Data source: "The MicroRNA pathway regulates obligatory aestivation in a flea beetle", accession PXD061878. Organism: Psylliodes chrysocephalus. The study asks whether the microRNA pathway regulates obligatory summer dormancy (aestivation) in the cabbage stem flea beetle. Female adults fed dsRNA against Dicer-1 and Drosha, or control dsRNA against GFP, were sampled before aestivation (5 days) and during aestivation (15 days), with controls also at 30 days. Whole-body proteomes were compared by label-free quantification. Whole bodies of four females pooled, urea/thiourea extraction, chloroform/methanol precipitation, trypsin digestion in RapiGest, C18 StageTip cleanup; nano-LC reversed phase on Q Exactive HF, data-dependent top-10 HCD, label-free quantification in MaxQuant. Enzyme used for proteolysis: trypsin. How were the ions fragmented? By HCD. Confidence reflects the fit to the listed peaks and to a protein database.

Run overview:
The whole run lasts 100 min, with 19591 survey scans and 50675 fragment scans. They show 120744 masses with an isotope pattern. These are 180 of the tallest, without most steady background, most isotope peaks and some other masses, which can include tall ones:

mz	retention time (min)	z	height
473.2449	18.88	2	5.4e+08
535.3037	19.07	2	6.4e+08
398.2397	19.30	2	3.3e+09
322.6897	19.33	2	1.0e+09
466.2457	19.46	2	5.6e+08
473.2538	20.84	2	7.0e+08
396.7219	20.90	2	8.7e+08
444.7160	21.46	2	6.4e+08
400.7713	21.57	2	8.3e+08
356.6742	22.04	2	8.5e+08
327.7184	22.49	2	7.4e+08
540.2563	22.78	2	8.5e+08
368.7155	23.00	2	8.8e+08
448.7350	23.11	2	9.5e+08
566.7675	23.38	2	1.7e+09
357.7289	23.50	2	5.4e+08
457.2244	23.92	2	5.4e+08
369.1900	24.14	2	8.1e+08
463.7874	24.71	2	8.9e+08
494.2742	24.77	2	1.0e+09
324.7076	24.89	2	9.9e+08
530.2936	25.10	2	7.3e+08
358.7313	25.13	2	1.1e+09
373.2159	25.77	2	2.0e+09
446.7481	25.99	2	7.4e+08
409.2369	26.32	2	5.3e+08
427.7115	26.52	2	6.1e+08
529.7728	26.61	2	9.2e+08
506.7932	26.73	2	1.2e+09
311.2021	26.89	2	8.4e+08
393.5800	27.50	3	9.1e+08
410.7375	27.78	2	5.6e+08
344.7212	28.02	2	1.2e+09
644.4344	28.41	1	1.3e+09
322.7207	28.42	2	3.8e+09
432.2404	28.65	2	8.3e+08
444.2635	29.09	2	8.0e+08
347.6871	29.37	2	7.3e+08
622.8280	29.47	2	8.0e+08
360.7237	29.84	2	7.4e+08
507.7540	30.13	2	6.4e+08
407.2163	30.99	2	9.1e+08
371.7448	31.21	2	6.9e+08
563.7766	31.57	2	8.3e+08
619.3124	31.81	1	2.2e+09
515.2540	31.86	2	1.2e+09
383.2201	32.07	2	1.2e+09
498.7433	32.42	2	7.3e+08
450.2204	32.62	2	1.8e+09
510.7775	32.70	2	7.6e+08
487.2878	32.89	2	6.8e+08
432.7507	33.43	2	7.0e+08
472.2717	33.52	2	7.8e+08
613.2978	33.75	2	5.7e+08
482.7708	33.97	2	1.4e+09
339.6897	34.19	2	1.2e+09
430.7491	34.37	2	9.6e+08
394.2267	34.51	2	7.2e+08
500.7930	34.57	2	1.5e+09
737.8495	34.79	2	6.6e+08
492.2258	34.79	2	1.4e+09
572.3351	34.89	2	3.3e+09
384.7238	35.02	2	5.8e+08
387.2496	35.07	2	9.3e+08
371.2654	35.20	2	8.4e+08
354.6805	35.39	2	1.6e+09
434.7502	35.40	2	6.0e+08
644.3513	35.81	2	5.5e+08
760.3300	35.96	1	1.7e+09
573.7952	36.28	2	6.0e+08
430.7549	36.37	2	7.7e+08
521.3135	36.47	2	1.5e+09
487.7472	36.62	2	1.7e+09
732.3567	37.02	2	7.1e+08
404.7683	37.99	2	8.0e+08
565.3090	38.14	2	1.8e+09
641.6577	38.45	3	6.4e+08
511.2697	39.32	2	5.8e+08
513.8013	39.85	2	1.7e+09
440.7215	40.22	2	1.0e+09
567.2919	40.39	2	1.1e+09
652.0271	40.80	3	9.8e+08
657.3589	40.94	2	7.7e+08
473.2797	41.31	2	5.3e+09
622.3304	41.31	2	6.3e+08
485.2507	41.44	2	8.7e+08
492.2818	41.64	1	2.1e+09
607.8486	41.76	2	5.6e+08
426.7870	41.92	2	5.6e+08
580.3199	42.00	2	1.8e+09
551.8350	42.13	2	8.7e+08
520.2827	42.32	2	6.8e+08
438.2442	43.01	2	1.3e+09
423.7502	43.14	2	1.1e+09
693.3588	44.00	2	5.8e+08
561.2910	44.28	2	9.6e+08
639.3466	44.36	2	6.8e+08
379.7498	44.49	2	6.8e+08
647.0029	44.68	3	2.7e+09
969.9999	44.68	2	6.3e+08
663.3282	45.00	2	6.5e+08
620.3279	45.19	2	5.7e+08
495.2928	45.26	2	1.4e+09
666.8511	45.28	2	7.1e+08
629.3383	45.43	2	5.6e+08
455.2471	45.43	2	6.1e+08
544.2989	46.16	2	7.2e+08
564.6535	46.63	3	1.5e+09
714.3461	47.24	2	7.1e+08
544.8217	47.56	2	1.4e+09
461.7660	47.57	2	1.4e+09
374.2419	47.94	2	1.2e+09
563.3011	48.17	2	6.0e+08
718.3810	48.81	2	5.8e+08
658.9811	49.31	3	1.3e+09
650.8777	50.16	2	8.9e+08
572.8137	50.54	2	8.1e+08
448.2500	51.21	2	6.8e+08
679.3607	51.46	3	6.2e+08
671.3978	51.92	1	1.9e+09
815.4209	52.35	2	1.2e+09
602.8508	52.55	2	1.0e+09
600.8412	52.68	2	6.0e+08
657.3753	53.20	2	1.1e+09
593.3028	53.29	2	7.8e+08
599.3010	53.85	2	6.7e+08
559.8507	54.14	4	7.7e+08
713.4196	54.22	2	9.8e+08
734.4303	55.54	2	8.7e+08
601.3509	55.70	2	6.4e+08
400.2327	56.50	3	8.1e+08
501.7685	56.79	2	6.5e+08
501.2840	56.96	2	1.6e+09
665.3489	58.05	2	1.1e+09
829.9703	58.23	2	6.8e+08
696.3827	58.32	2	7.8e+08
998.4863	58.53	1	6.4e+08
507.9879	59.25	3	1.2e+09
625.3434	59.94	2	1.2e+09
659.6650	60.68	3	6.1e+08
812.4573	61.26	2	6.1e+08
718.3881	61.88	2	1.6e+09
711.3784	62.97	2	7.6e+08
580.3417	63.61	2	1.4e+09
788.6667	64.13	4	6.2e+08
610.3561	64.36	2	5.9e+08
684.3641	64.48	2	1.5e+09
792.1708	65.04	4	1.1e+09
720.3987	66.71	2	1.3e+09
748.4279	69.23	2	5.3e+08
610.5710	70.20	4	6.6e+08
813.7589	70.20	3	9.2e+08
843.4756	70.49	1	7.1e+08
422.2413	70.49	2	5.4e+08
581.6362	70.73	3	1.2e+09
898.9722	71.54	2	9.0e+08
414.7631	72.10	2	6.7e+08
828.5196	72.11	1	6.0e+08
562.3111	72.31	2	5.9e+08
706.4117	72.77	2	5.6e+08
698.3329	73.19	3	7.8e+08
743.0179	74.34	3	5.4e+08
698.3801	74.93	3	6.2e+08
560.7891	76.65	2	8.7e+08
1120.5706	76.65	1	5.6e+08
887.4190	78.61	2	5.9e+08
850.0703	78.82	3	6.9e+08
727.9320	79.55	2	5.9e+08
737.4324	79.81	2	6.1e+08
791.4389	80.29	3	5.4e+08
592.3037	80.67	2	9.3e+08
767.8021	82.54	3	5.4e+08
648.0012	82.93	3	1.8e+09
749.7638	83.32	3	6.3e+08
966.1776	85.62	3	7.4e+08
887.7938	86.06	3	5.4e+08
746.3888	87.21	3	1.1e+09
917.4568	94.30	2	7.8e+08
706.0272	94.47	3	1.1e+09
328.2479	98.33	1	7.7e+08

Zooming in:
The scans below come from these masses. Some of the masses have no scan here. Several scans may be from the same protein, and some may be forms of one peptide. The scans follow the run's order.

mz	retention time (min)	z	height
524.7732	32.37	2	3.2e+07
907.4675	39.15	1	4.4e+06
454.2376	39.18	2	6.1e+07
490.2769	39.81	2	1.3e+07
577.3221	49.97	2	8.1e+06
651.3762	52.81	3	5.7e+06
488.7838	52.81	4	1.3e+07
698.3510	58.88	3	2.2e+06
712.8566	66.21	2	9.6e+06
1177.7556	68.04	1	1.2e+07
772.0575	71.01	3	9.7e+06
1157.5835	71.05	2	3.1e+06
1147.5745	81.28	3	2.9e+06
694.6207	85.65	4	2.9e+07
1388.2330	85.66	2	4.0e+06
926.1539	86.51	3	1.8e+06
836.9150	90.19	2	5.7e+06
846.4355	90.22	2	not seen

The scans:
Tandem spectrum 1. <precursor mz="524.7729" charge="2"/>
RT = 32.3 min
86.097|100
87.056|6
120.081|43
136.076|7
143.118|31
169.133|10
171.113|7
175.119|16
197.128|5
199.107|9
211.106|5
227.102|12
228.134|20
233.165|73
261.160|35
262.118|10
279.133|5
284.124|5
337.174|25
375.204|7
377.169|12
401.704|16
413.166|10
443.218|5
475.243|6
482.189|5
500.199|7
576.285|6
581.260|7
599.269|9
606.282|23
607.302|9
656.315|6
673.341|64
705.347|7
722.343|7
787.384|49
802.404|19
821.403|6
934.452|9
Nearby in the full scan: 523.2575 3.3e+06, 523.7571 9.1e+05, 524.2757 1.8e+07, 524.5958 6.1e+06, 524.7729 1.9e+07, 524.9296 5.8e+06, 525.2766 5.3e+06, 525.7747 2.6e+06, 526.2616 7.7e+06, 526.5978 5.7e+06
Candidate sequences:
  IFNPTWNR at M+1: 90%
Source protein: Glucose-6-phosphate 1-dehydrogenase (PSYICH_LOCUS4146, A0A9P0CN54)
Assigned peaks:
- 86.097: imm(L/I)
- 87.056: imm(N)
- 120.081: imm(F)
- 171.113: internal-PT-CO
- 175.119: y1
- 199.107: internal-PT
- 233.165: a2
- 261.160: b2
- 262.118: internal-FN
- 337.174: y5(2+)
- 375.204: b3
- 475.243: y3
- 576.285: y4
- 656.315: y5-NH3
- 673.341: y5
- 787.384: y6
- 934.452: y7

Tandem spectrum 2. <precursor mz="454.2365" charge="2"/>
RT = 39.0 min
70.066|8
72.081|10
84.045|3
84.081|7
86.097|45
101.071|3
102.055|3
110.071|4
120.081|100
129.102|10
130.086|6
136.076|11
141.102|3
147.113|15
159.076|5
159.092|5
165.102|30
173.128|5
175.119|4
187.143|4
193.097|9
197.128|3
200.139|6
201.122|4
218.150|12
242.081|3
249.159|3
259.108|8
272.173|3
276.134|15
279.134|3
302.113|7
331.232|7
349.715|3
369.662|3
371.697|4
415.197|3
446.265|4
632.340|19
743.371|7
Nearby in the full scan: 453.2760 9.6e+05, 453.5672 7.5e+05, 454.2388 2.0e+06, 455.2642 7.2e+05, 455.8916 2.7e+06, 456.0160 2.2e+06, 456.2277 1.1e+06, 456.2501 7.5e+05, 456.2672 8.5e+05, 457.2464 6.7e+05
Candidate sequences:
  FQWDIAK: 99%
Source protein: V-type proton ATPase subunit C (PSYICH_LOCUS14409, A0A9P0D8M1)
Assigned peaks:
- 84.045: imm(Q-NH3)
- 84.081: imm(K-NH3)
- 86.097: imm(L/I)
- 101.071: imm(Q)
- 120.081: imm(F)
- 129.102: y1-H2O
- 130.086: y1-NH3
- 147.113: y1
- 159.092: imm(W)
- 200.139: y2-H2O
- 201.122: y2-NH3
- 218.150: y2
- 259.108: b2-NH3
- 276.134: b2
- 302.113: internal-WD
- 331.232: y3
- 371.697: y6-H2O(2+)
- 415.197: internal-WDI
- 446.265: y4
- 632.340: y5
- 743.371: y6-NH3

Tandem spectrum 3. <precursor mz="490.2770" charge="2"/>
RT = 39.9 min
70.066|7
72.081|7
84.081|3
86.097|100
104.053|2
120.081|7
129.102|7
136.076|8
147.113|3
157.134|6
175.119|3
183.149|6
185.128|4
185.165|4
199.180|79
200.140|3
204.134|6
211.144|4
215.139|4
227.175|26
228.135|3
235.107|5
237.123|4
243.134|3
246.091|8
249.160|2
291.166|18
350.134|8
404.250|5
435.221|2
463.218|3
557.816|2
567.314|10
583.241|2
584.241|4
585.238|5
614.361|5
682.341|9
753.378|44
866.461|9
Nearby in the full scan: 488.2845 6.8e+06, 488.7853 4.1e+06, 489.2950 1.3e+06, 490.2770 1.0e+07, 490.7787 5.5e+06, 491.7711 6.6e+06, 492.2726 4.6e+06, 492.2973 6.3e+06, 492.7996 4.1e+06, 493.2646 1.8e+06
Candidate sequences:
  LLADYLSGK: 99%
Source protein: Coatomer subunit epsilon (PSYICH_LOCUS1459, A0A9P0G326)
Assigned peaks:
- 84.081: imm(K-NH3)
- 86.097: imm(L/I)
- 129.102: y1-H2O
- 136.076: imm(Y)
- 147.113: y1
- 157.134: internal-LA-CO
- 185.128: internal-LA
- 199.180: a2
- 204.134: y2
- 227.175: b2
- 291.166: y3
- 350.134: internal-ADY
- 404.250: y4
- 463.218: internal-LADY
- 567.314: y5
- 682.341: y6
- 753.378: y7
- 866.461: y8

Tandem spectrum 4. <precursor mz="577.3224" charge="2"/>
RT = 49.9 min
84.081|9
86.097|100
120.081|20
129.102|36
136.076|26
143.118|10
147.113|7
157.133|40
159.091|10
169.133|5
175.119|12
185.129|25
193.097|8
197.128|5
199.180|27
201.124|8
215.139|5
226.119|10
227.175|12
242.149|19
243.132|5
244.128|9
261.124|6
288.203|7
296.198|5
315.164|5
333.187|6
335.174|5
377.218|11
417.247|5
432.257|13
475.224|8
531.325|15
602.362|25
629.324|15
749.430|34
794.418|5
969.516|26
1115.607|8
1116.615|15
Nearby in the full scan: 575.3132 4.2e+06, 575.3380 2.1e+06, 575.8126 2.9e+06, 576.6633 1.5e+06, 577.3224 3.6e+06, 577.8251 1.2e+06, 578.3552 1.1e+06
Candidate sequences:
  ALGYFAVVTGR: 99%
Source protein: Dynamin-like GTPase OPA1, mitochondrial (PSYICH_LOCUS5779, A0A9P0GBF7)
Assigned peaks:
- 86.097: imm(L/I)
- 120.081: imm(F)
- 136.076: imm(Y)
- 157.133: a2
- 175.119: y1
- 185.129: b2
- 201.124: internal-VT
- 242.149: b3
- 333.187: y3
- 417.247: internal-FAVV
- 432.257: y4
- 531.325: y5
- 602.362: y6
- 749.430: y7
- 969.516: y9

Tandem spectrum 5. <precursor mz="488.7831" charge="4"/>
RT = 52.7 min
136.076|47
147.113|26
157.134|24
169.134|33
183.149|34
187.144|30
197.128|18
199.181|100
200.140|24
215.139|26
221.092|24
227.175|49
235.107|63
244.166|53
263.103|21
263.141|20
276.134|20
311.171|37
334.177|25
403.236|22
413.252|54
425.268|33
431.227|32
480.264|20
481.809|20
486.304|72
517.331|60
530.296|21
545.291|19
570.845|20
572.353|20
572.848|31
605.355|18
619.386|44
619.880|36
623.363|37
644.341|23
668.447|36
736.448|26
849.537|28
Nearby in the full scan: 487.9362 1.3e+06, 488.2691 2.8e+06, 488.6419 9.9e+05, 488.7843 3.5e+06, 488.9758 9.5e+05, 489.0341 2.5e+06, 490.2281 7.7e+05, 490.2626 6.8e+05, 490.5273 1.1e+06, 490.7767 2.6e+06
Candidate sequences:
  YGLPVNFQAILIHPNKK: 99%
Source protein: V-type proton ATPase subunit C (PSYICH_LOCUS14409, A0A9P0D8M1)
Assigned peaks:
- 136.076: imm(Y)
- 147.113: y1
- 221.092: b2
- 311.171: internal-PVN
- 334.177: b3
- 403.236: a4
- 425.268: y7(2+)
- 431.227: b4
- 481.809: y8(2+)
- 486.304: y4
- 517.331: y9(2+)
- 530.296: b5
- 572.848: y10-NH3(2+)
- 623.363: y5
- 644.341: b6
- 736.448: y6
- 849.537: y7

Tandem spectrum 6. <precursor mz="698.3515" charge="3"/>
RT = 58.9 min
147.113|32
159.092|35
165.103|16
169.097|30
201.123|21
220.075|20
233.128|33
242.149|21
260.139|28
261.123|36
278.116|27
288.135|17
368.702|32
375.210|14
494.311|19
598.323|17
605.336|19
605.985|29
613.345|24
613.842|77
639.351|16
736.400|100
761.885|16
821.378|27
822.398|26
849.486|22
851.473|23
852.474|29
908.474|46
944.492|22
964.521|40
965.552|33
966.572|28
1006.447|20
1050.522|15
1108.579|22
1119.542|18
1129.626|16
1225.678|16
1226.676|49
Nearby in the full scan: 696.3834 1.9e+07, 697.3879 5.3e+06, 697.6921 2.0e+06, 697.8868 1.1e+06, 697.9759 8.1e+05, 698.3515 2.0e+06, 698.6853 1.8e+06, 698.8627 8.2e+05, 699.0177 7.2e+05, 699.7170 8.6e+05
Candidate sequences:
  LQENLMANNTDLPSYLTR: 90%
Source protein: V-type proton ATPase subunit C (PSYICH_LOCUS14409, A0A9P0D8M1)
Assigned peaks:
- 242.149: b2
- 368.702: y6(2+)
- 598.323: b5
- 639.351: y5
- 736.400: y6
- 849.486: y7
- 964.521: y8

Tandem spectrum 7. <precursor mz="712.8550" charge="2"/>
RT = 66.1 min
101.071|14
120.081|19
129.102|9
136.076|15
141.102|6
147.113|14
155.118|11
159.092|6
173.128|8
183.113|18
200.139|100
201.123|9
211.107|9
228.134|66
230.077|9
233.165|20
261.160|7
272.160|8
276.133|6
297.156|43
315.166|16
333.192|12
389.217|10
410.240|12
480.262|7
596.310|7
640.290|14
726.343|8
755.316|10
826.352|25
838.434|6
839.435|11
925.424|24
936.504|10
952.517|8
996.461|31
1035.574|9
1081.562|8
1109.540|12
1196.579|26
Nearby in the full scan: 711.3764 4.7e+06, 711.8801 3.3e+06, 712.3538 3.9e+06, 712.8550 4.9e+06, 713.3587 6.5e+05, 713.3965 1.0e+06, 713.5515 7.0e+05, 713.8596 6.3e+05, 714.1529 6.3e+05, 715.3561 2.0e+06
Candidate sequences:
  NLSLAVADC[Carbamidomethyl]FWK at M+1: 99%
Source protein: Dynamin-like GTPase OPA1, mitochondrial (PSYICH_LOCUS5779, A0A9P0GBF7)
Assigned peaks:
- 120.081: imm(F)
- 129.102: y1-H2O
- 147.113: y1
- 159.092: imm(W)
- 173.128: internal-LS-CO
- 183.113: internal-LS-H2O
- 200.139: a2
- 201.123: internal-LS
- 211.107: b2-NH3
- 228.134: b2
- 272.160: internal-SLA
- 297.156: b3-H2O
- 315.166: b3
- 333.192: y2
- 410.240: b4-H2O
- 480.262: y3
- 640.290: y4
- 755.316: y5
- 826.352: y6
- 925.424: y7
- 996.461: y8
- 1109.540: y9
- 1196.579: y10

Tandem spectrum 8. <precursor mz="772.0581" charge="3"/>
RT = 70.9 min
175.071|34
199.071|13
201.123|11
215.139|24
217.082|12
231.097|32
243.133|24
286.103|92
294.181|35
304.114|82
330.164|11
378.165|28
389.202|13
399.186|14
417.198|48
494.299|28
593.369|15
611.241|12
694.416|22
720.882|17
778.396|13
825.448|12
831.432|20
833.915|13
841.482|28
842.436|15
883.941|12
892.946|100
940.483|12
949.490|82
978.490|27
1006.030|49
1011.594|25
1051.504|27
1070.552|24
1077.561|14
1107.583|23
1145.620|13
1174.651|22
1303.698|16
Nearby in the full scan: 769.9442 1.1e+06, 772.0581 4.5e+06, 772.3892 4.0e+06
Candidate sequences:
  SSELITQDHEYGLFTVSLFK: 99%
Source protein: V-type proton ATPase subunit C (PSYICH_LOCUS14409, A0A9P0D8M1)
Assigned peaks:
- 175.071: b2
- 199.071: internal-SE-H2O
- 201.123: internal-TV
- 215.139: internal-IT
- 217.082: internal-SE
- 243.133: internal-EL
- 286.103: b3-H2O
- 294.181: y2
- 304.114: b3
- 330.164: internal-SEL
- 389.202: a4
- 399.186: b4-H2O
- 417.198: b4
- 494.299: y4
- 593.369: y5
- 694.416: y6
- 720.882: y12(2+)
- 778.396: y13(2+)
- 833.915: y14-NH3(2+)
- 841.482: y7
- 883.941: y15-H2O(2+)
- 892.946: y15(2+)
- 940.483: y16-H2O(2+)
- 949.490: y16(2+)
- 1006.030: y17(2+)
- 1011.594: y9
- 1070.552: y18(2+)
- 1174.651: y10
- 1303.698: y11

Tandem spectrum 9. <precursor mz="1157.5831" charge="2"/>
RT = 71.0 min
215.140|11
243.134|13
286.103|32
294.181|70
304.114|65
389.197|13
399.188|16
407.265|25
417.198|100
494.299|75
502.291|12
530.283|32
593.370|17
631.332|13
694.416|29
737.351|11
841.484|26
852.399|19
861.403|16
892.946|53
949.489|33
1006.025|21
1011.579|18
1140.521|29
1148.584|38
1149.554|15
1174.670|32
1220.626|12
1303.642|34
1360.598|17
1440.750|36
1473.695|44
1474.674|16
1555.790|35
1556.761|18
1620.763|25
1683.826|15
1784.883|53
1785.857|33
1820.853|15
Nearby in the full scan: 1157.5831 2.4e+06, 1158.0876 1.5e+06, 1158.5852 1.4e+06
The same neutral mass as scan 8, at another charge and at about the same time. Shared peaks include that scan's y5, y6, y7, y9, y10, y15(2+), y16(2+) and y17(2+).
Candidate sequences:
  SSELITQDHEYGLFTVSLFK: 99%
Source protein: V-type proton ATPase subunit C (PSYICH_LOCUS14409, A0A9P0D8M1)
Assigned peaks:
- 215.140: internal-IT
- 243.134: internal-EL
- 286.103: b3-H2O
- 294.181: y2
- 304.114: b3
- 399.188: b4-H2O
- 407.265: y3
- 417.198: b4
- 494.299: y4
- 502.291: a5
- 530.283: b5
- 593.370: y5
- 631.332: b6
- 694.416: y6
- 737.351: b13(2+)
- 841.484: y7
- 852.399: b15-H2O(2+)
- 861.403: b15(2+)
- 892.946: y15(2+)
- 949.489: y16(2+)
- 1006.025: y17(2+)
- 1011.579: y9
- 1140.521: b10
- 1148.584: prec-H2O(2+)
- 1174.670: y10
- 1360.598: b12
- 1440.750: y12
- 1473.695: b13
- 1555.790: y13
- 1620.763: b14
- 1683.826: y14
- 1784.883: y15
- 1820.853: b16

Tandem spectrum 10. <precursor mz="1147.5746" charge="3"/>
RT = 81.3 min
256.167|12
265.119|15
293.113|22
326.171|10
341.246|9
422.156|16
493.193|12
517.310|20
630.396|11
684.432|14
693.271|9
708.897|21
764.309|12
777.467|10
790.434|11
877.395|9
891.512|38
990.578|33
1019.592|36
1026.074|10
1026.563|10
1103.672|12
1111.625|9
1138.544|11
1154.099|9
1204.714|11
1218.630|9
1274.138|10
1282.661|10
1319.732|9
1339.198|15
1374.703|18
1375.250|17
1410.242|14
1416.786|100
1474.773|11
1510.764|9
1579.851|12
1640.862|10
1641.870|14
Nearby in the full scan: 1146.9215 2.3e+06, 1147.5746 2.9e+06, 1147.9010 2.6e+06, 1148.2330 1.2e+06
Candidate sequences:
  YEEAEAALQEAIDKDANYPDTLVNFITLQR: 90%
Source protein: Coatomer subunit epsilon (PSYICH_LOCUS1459, A0A9P0G326)
Assigned peaks:
- 256.167: internal-AAL
- 265.119: a2
- 293.113: b2
- 422.156: b3
- 493.193: b4
- 517.310: y4
- 630.396: y5
- 693.271: b6
- 708.897: y12(2+)
- 764.309: b7
- 777.467: y6
- 790.434: y13(2+)
- 877.395: b8
- 891.512: y7
- 990.578: y8
- 1103.672: y9
- 1154.099: y20(2+)
- 1204.714: y10
- 1218.630: y21(2+)
- 1274.138: y22-NH3(2+)
- 1282.661: y22(2+)
- 1319.732: y11
- 1339.198: y23(2+)
- 1374.703: y24(2+)
- 1410.242: y25(2+)
- 1416.786: y12
- 1474.773: y26(2+)
- 1579.851: y13

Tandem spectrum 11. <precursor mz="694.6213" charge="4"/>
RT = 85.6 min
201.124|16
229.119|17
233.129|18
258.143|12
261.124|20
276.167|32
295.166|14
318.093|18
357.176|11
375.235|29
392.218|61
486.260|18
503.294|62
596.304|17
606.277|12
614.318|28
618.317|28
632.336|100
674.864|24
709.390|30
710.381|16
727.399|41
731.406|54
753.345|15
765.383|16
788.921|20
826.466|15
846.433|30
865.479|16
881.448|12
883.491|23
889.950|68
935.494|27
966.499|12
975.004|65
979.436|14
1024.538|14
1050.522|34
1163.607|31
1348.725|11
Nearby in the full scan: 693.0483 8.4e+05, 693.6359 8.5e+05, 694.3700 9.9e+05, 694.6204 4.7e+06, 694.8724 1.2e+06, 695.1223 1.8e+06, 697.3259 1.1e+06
Candidate sequences:
  VGTLDQLVGLSDDLGKLDGFVEQVTR at M+1: 99%
Source protein: V-type proton ATPase subunit C (PSYICH_LOCUS14409, A0A9P0D8M1)
Assigned peaks:
- 201.124: internal-LS
- 229.119: internal-LD
- 258.143: b3
- 276.167: y2
- 318.093: internal-SDD
- 357.176: internal-LDQ
- 375.235: y3
- 486.260: b5
- 503.294: y4
- 596.304: b6-H2O
- 614.318: b6
- 632.336: y5
- 674.864: y12(2+)
- 709.390: b7-H2O
- 727.399: b7
- 731.406: y6
- 788.921: y14(2+)
- 826.466: b8
- 846.433: y15(2+)
- 865.479: b9-H2O
- 883.491: b9
- 889.950: y16(2+)
- 935.494: y8
- 975.004: y18(2+)
- 1024.538: y19(2+)
- 1050.522: y9
- 1163.607: y10
- 1348.725: y12

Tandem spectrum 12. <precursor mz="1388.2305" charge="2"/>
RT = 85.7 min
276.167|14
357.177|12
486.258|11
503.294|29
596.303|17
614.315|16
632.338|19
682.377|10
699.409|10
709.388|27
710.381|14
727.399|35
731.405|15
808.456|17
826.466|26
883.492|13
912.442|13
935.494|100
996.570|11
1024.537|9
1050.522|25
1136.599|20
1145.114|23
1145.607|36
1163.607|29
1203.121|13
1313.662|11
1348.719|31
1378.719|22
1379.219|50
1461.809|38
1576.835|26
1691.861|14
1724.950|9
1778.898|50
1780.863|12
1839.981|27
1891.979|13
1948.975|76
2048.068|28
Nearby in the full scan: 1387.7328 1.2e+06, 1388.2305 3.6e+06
Candidate sequences:
  VGTLDQLVGLSDDLGKLDGFVEQVTR at M+1: 99%
Source protein: V-type proton ATPase subunit C (PSYICH_LOCUS14409, A0A9P0D8M1)
Assigned peaks:
- 276.167: y2
- 357.177: internal-LDQ
- 486.258: b5
- 503.294: y4
- 596.303: b6-H2O
- 614.315: b6
- 632.338: y5
- 699.409: a7
- 709.388: b7-H2O
- 727.399: b7
- 731.405: y6
- 808.456: b8-H2O
- 826.466: b8
- 883.492: b9
- 935.494: y8
- 996.570: b10
- 1024.537: y19(2+)
- 1050.522: y9
- 1136.599: b22(2+)
- 1145.114: y21(2+)
- 1145.607: y21(2+) 13C
- 1163.607: y10
- 1313.662: b13
- 1348.719: y12
- 1378.719: prec-H2O(2+)
- 1379.219: prec-NH3(2+)
- 1461.809: y13
- 1576.835: y14
- 1691.861: y15
- 1724.950: b17
- 1778.898: y16
- 1839.981: b18
- 1891.979: y17
- 2048.068: y19

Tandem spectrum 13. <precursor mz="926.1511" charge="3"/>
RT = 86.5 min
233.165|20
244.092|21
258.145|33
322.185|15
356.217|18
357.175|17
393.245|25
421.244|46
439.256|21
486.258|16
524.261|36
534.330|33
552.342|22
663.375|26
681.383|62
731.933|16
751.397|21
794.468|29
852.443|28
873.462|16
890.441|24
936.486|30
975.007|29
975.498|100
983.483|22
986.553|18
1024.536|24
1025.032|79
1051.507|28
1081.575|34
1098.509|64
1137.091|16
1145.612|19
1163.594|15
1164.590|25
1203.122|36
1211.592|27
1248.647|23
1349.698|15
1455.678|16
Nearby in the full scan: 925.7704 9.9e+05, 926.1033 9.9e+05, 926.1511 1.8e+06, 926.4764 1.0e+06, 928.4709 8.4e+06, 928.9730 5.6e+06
Candidate sequences:
  VGTLDQLVGLSDDLGKLDGFVEQ[Deamidated]VTR at M+1: 70%
Source protein: V-type proton ATPase subunit C (PSYICH_LOCUS14409, A0A9P0D8M1), if the peptide is right
Assigned peaks:
- 258.145: b3
- 357.175: internal-LDQ
- 486.258: b5
- 890.441: y16(2+)
- 936.486: y8
- 975.498: y18(2+)
- 1025.032: y19(2+)
- 1051.507: y9
- 1081.575: y20(2+)
- 1137.091: y21-NH3(2+)
- 1145.612: y21(2+)
- 1164.590: y10
- 1203.122: y22(2+)
- 1349.698: y12

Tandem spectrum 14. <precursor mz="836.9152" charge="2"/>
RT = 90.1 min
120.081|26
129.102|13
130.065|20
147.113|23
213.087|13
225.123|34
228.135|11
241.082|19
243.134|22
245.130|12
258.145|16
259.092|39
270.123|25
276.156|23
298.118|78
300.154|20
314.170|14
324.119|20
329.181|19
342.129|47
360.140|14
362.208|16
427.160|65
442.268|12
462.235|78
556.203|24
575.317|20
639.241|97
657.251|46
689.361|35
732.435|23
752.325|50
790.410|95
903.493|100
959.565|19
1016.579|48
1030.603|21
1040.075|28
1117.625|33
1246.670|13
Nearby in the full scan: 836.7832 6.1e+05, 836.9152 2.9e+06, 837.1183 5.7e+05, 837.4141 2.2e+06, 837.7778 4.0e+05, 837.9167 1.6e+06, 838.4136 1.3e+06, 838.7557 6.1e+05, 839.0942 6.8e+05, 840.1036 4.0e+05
Candidate sequences:
  [Gln->pyro-Glu]-QWEETLLTNIWEK: 99%
Source protein: Dynamin-like GTPase OPA1, mitochondrial (PSYICH_LOCUS5779, A0A9P0GBF7)
Assigned peaks:
- 129.102: y1-H2O
- 147.113: y1
- 228.135: internal-NI
- 241.082: internal-EE-H2O
- 258.145: y2-H2O
- 259.092: internal-EE
- 270.123: a2
- 276.156: y2
- 298.118: b2
- 329.181: internal-LTN
- 342.129: internal-EET-H2O
- 360.140: internal-EET
- 427.160: b3
- 442.268: internal-LLTN
- 462.235: y3
- 556.203: b4
- 575.317: y4
- 639.241: b5-H2O
- 657.251: b5
- 689.361: y5
- 752.325: b6-H2O
- 790.410: y6
- 903.493: y7
- 1016.579: y8
- 1117.625: y9
- 1246.670: y10

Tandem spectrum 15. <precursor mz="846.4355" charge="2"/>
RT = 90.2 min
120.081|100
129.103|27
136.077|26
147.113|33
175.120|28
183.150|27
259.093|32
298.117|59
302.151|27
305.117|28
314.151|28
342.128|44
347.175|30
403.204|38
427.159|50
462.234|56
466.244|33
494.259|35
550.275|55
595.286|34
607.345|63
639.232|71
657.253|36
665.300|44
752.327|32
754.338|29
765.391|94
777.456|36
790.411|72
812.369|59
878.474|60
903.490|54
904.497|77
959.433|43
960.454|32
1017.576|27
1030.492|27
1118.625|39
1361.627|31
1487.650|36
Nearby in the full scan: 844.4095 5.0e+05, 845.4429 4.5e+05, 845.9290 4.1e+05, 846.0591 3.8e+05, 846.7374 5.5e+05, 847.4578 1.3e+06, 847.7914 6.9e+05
Candidate sequences:
  QWEETLLTNIWEK at M+2: 80%
Source protein: Dynamin-like GTPase OPA1, mitochondrial (PSYICH_LOCUS5779, A0A9P0GBF7), if the peptide is right
Assigned peaks:
- 129.103: y1-H2O
- 147.113: y1
- 298.117: b2-NH3
- 427.159: b3-NH3
- 462.234: y3
- 657.253: b5-NH3
- 790.411: y6
- 903.490: y7
- 904.497: y7 13C

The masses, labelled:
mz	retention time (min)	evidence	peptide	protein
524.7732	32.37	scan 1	IFNPTWNR at M+1	Glucose-6-phosphate 1-dehydrogenase (A0A9P0CN54)
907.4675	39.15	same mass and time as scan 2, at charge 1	FQWDIAK	V-type proton ATPase subunit C (A0A9P0D8M1)
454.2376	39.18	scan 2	FQWDIAK	V-type proton ATPase subunit C (A0A9P0D8M1)
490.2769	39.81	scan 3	LLADYLSGK	Coatomer subunit epsilon (A0A9P0G326)
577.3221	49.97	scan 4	ALGYFAVVTGR	Dynamin-like GTPase OPA1, mitochondrial (A0A9P0GBF7)
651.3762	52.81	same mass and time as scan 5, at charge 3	YGLPVNFQAILIHPNKK	V-type proton ATPase subunit C (A0A9P0D8M1)
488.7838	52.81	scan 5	YGLPVNFQAILIHPNKK	V-type proton ATPase subunit C (A0A9P0D8M1)
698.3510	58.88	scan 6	LQENLMANNTDLPSYLTR	V-type proton ATPase subunit C (A0A9P0D8M1)
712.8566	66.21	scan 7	NLSLAVADC[Carbamidomethyl]FWK at M+1	Dynamin-like GTPase OPA1, mitochondrial (A0A9P0GBF7)
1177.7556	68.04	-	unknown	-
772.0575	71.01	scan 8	SSELITQDHEYGLFTVSLFK	V-type proton ATPase subunit C (A0A9P0D8M1)
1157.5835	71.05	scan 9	SSELITQDHEYGLFTVSLFK	V-type proton ATPase subunit C (A0A9P0D8M1)
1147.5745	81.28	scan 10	YEEAEAALQEAIDKDANYPDTLVNFITLQR	Coatomer subunit epsilon (A0A9P0G326)
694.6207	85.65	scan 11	VGTLDQLVGLSDDLGKLDGFVEQVTR at M+1	V-type proton ATPase subunit C (A0A9P0D8M1)
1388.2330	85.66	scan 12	VGTLDQLVGLSDDLGKLDGFVEQVTR at M+1	V-type proton ATPase subunit C (A0A9P0D8M1)
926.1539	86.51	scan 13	VGTLDQLVGLSDDLGKLDGFVEQ[Deamidated]VTR at M+1 (uncertain)	V-type proton ATPase subunit C (A0A9P0D8M1), if the peptide is right
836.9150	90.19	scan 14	[Gln->pyro-Glu]-QWEETLLTNIWEK	Dynamin-like GTPase OPA1, mitochondrial (A0A9P0GBF7)
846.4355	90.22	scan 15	QWEETLLTNIWEK at M+2 (uncertain)	Dynamin-like GTPase OPA1, mitochondrial (A0A9P0GBF7), if the peptide is right

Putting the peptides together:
- Scans 2, 5, 6, 8, 9, 11 and 12: 5 peptides of V-type proton ATPase subunit C (PSYICH_LOCUS14409, A0A9P0D8M1). These scans cover residues 107-132, 149-173, 274-293 and 372-388 of its 447 residues. Scan 13 may belong here too.
- Scans 3 and 10: 2 peptides of Coatomer subunit epsilon (PSYICH_LOCUS1459, A0A9P0G326). These scans cover residues 95-103 and 239-268 of its 320 residues.
- Scans 4, 7 and 14: 3 peptides of Dynamin-like GTPase OPA1, mitochondrial (PSYICH_LOCUS5779, A0A9P0GBF7). These scans cover residues 506-516, 554-565 and 626-638 of its 970 residues. Scan 15 may belong here too.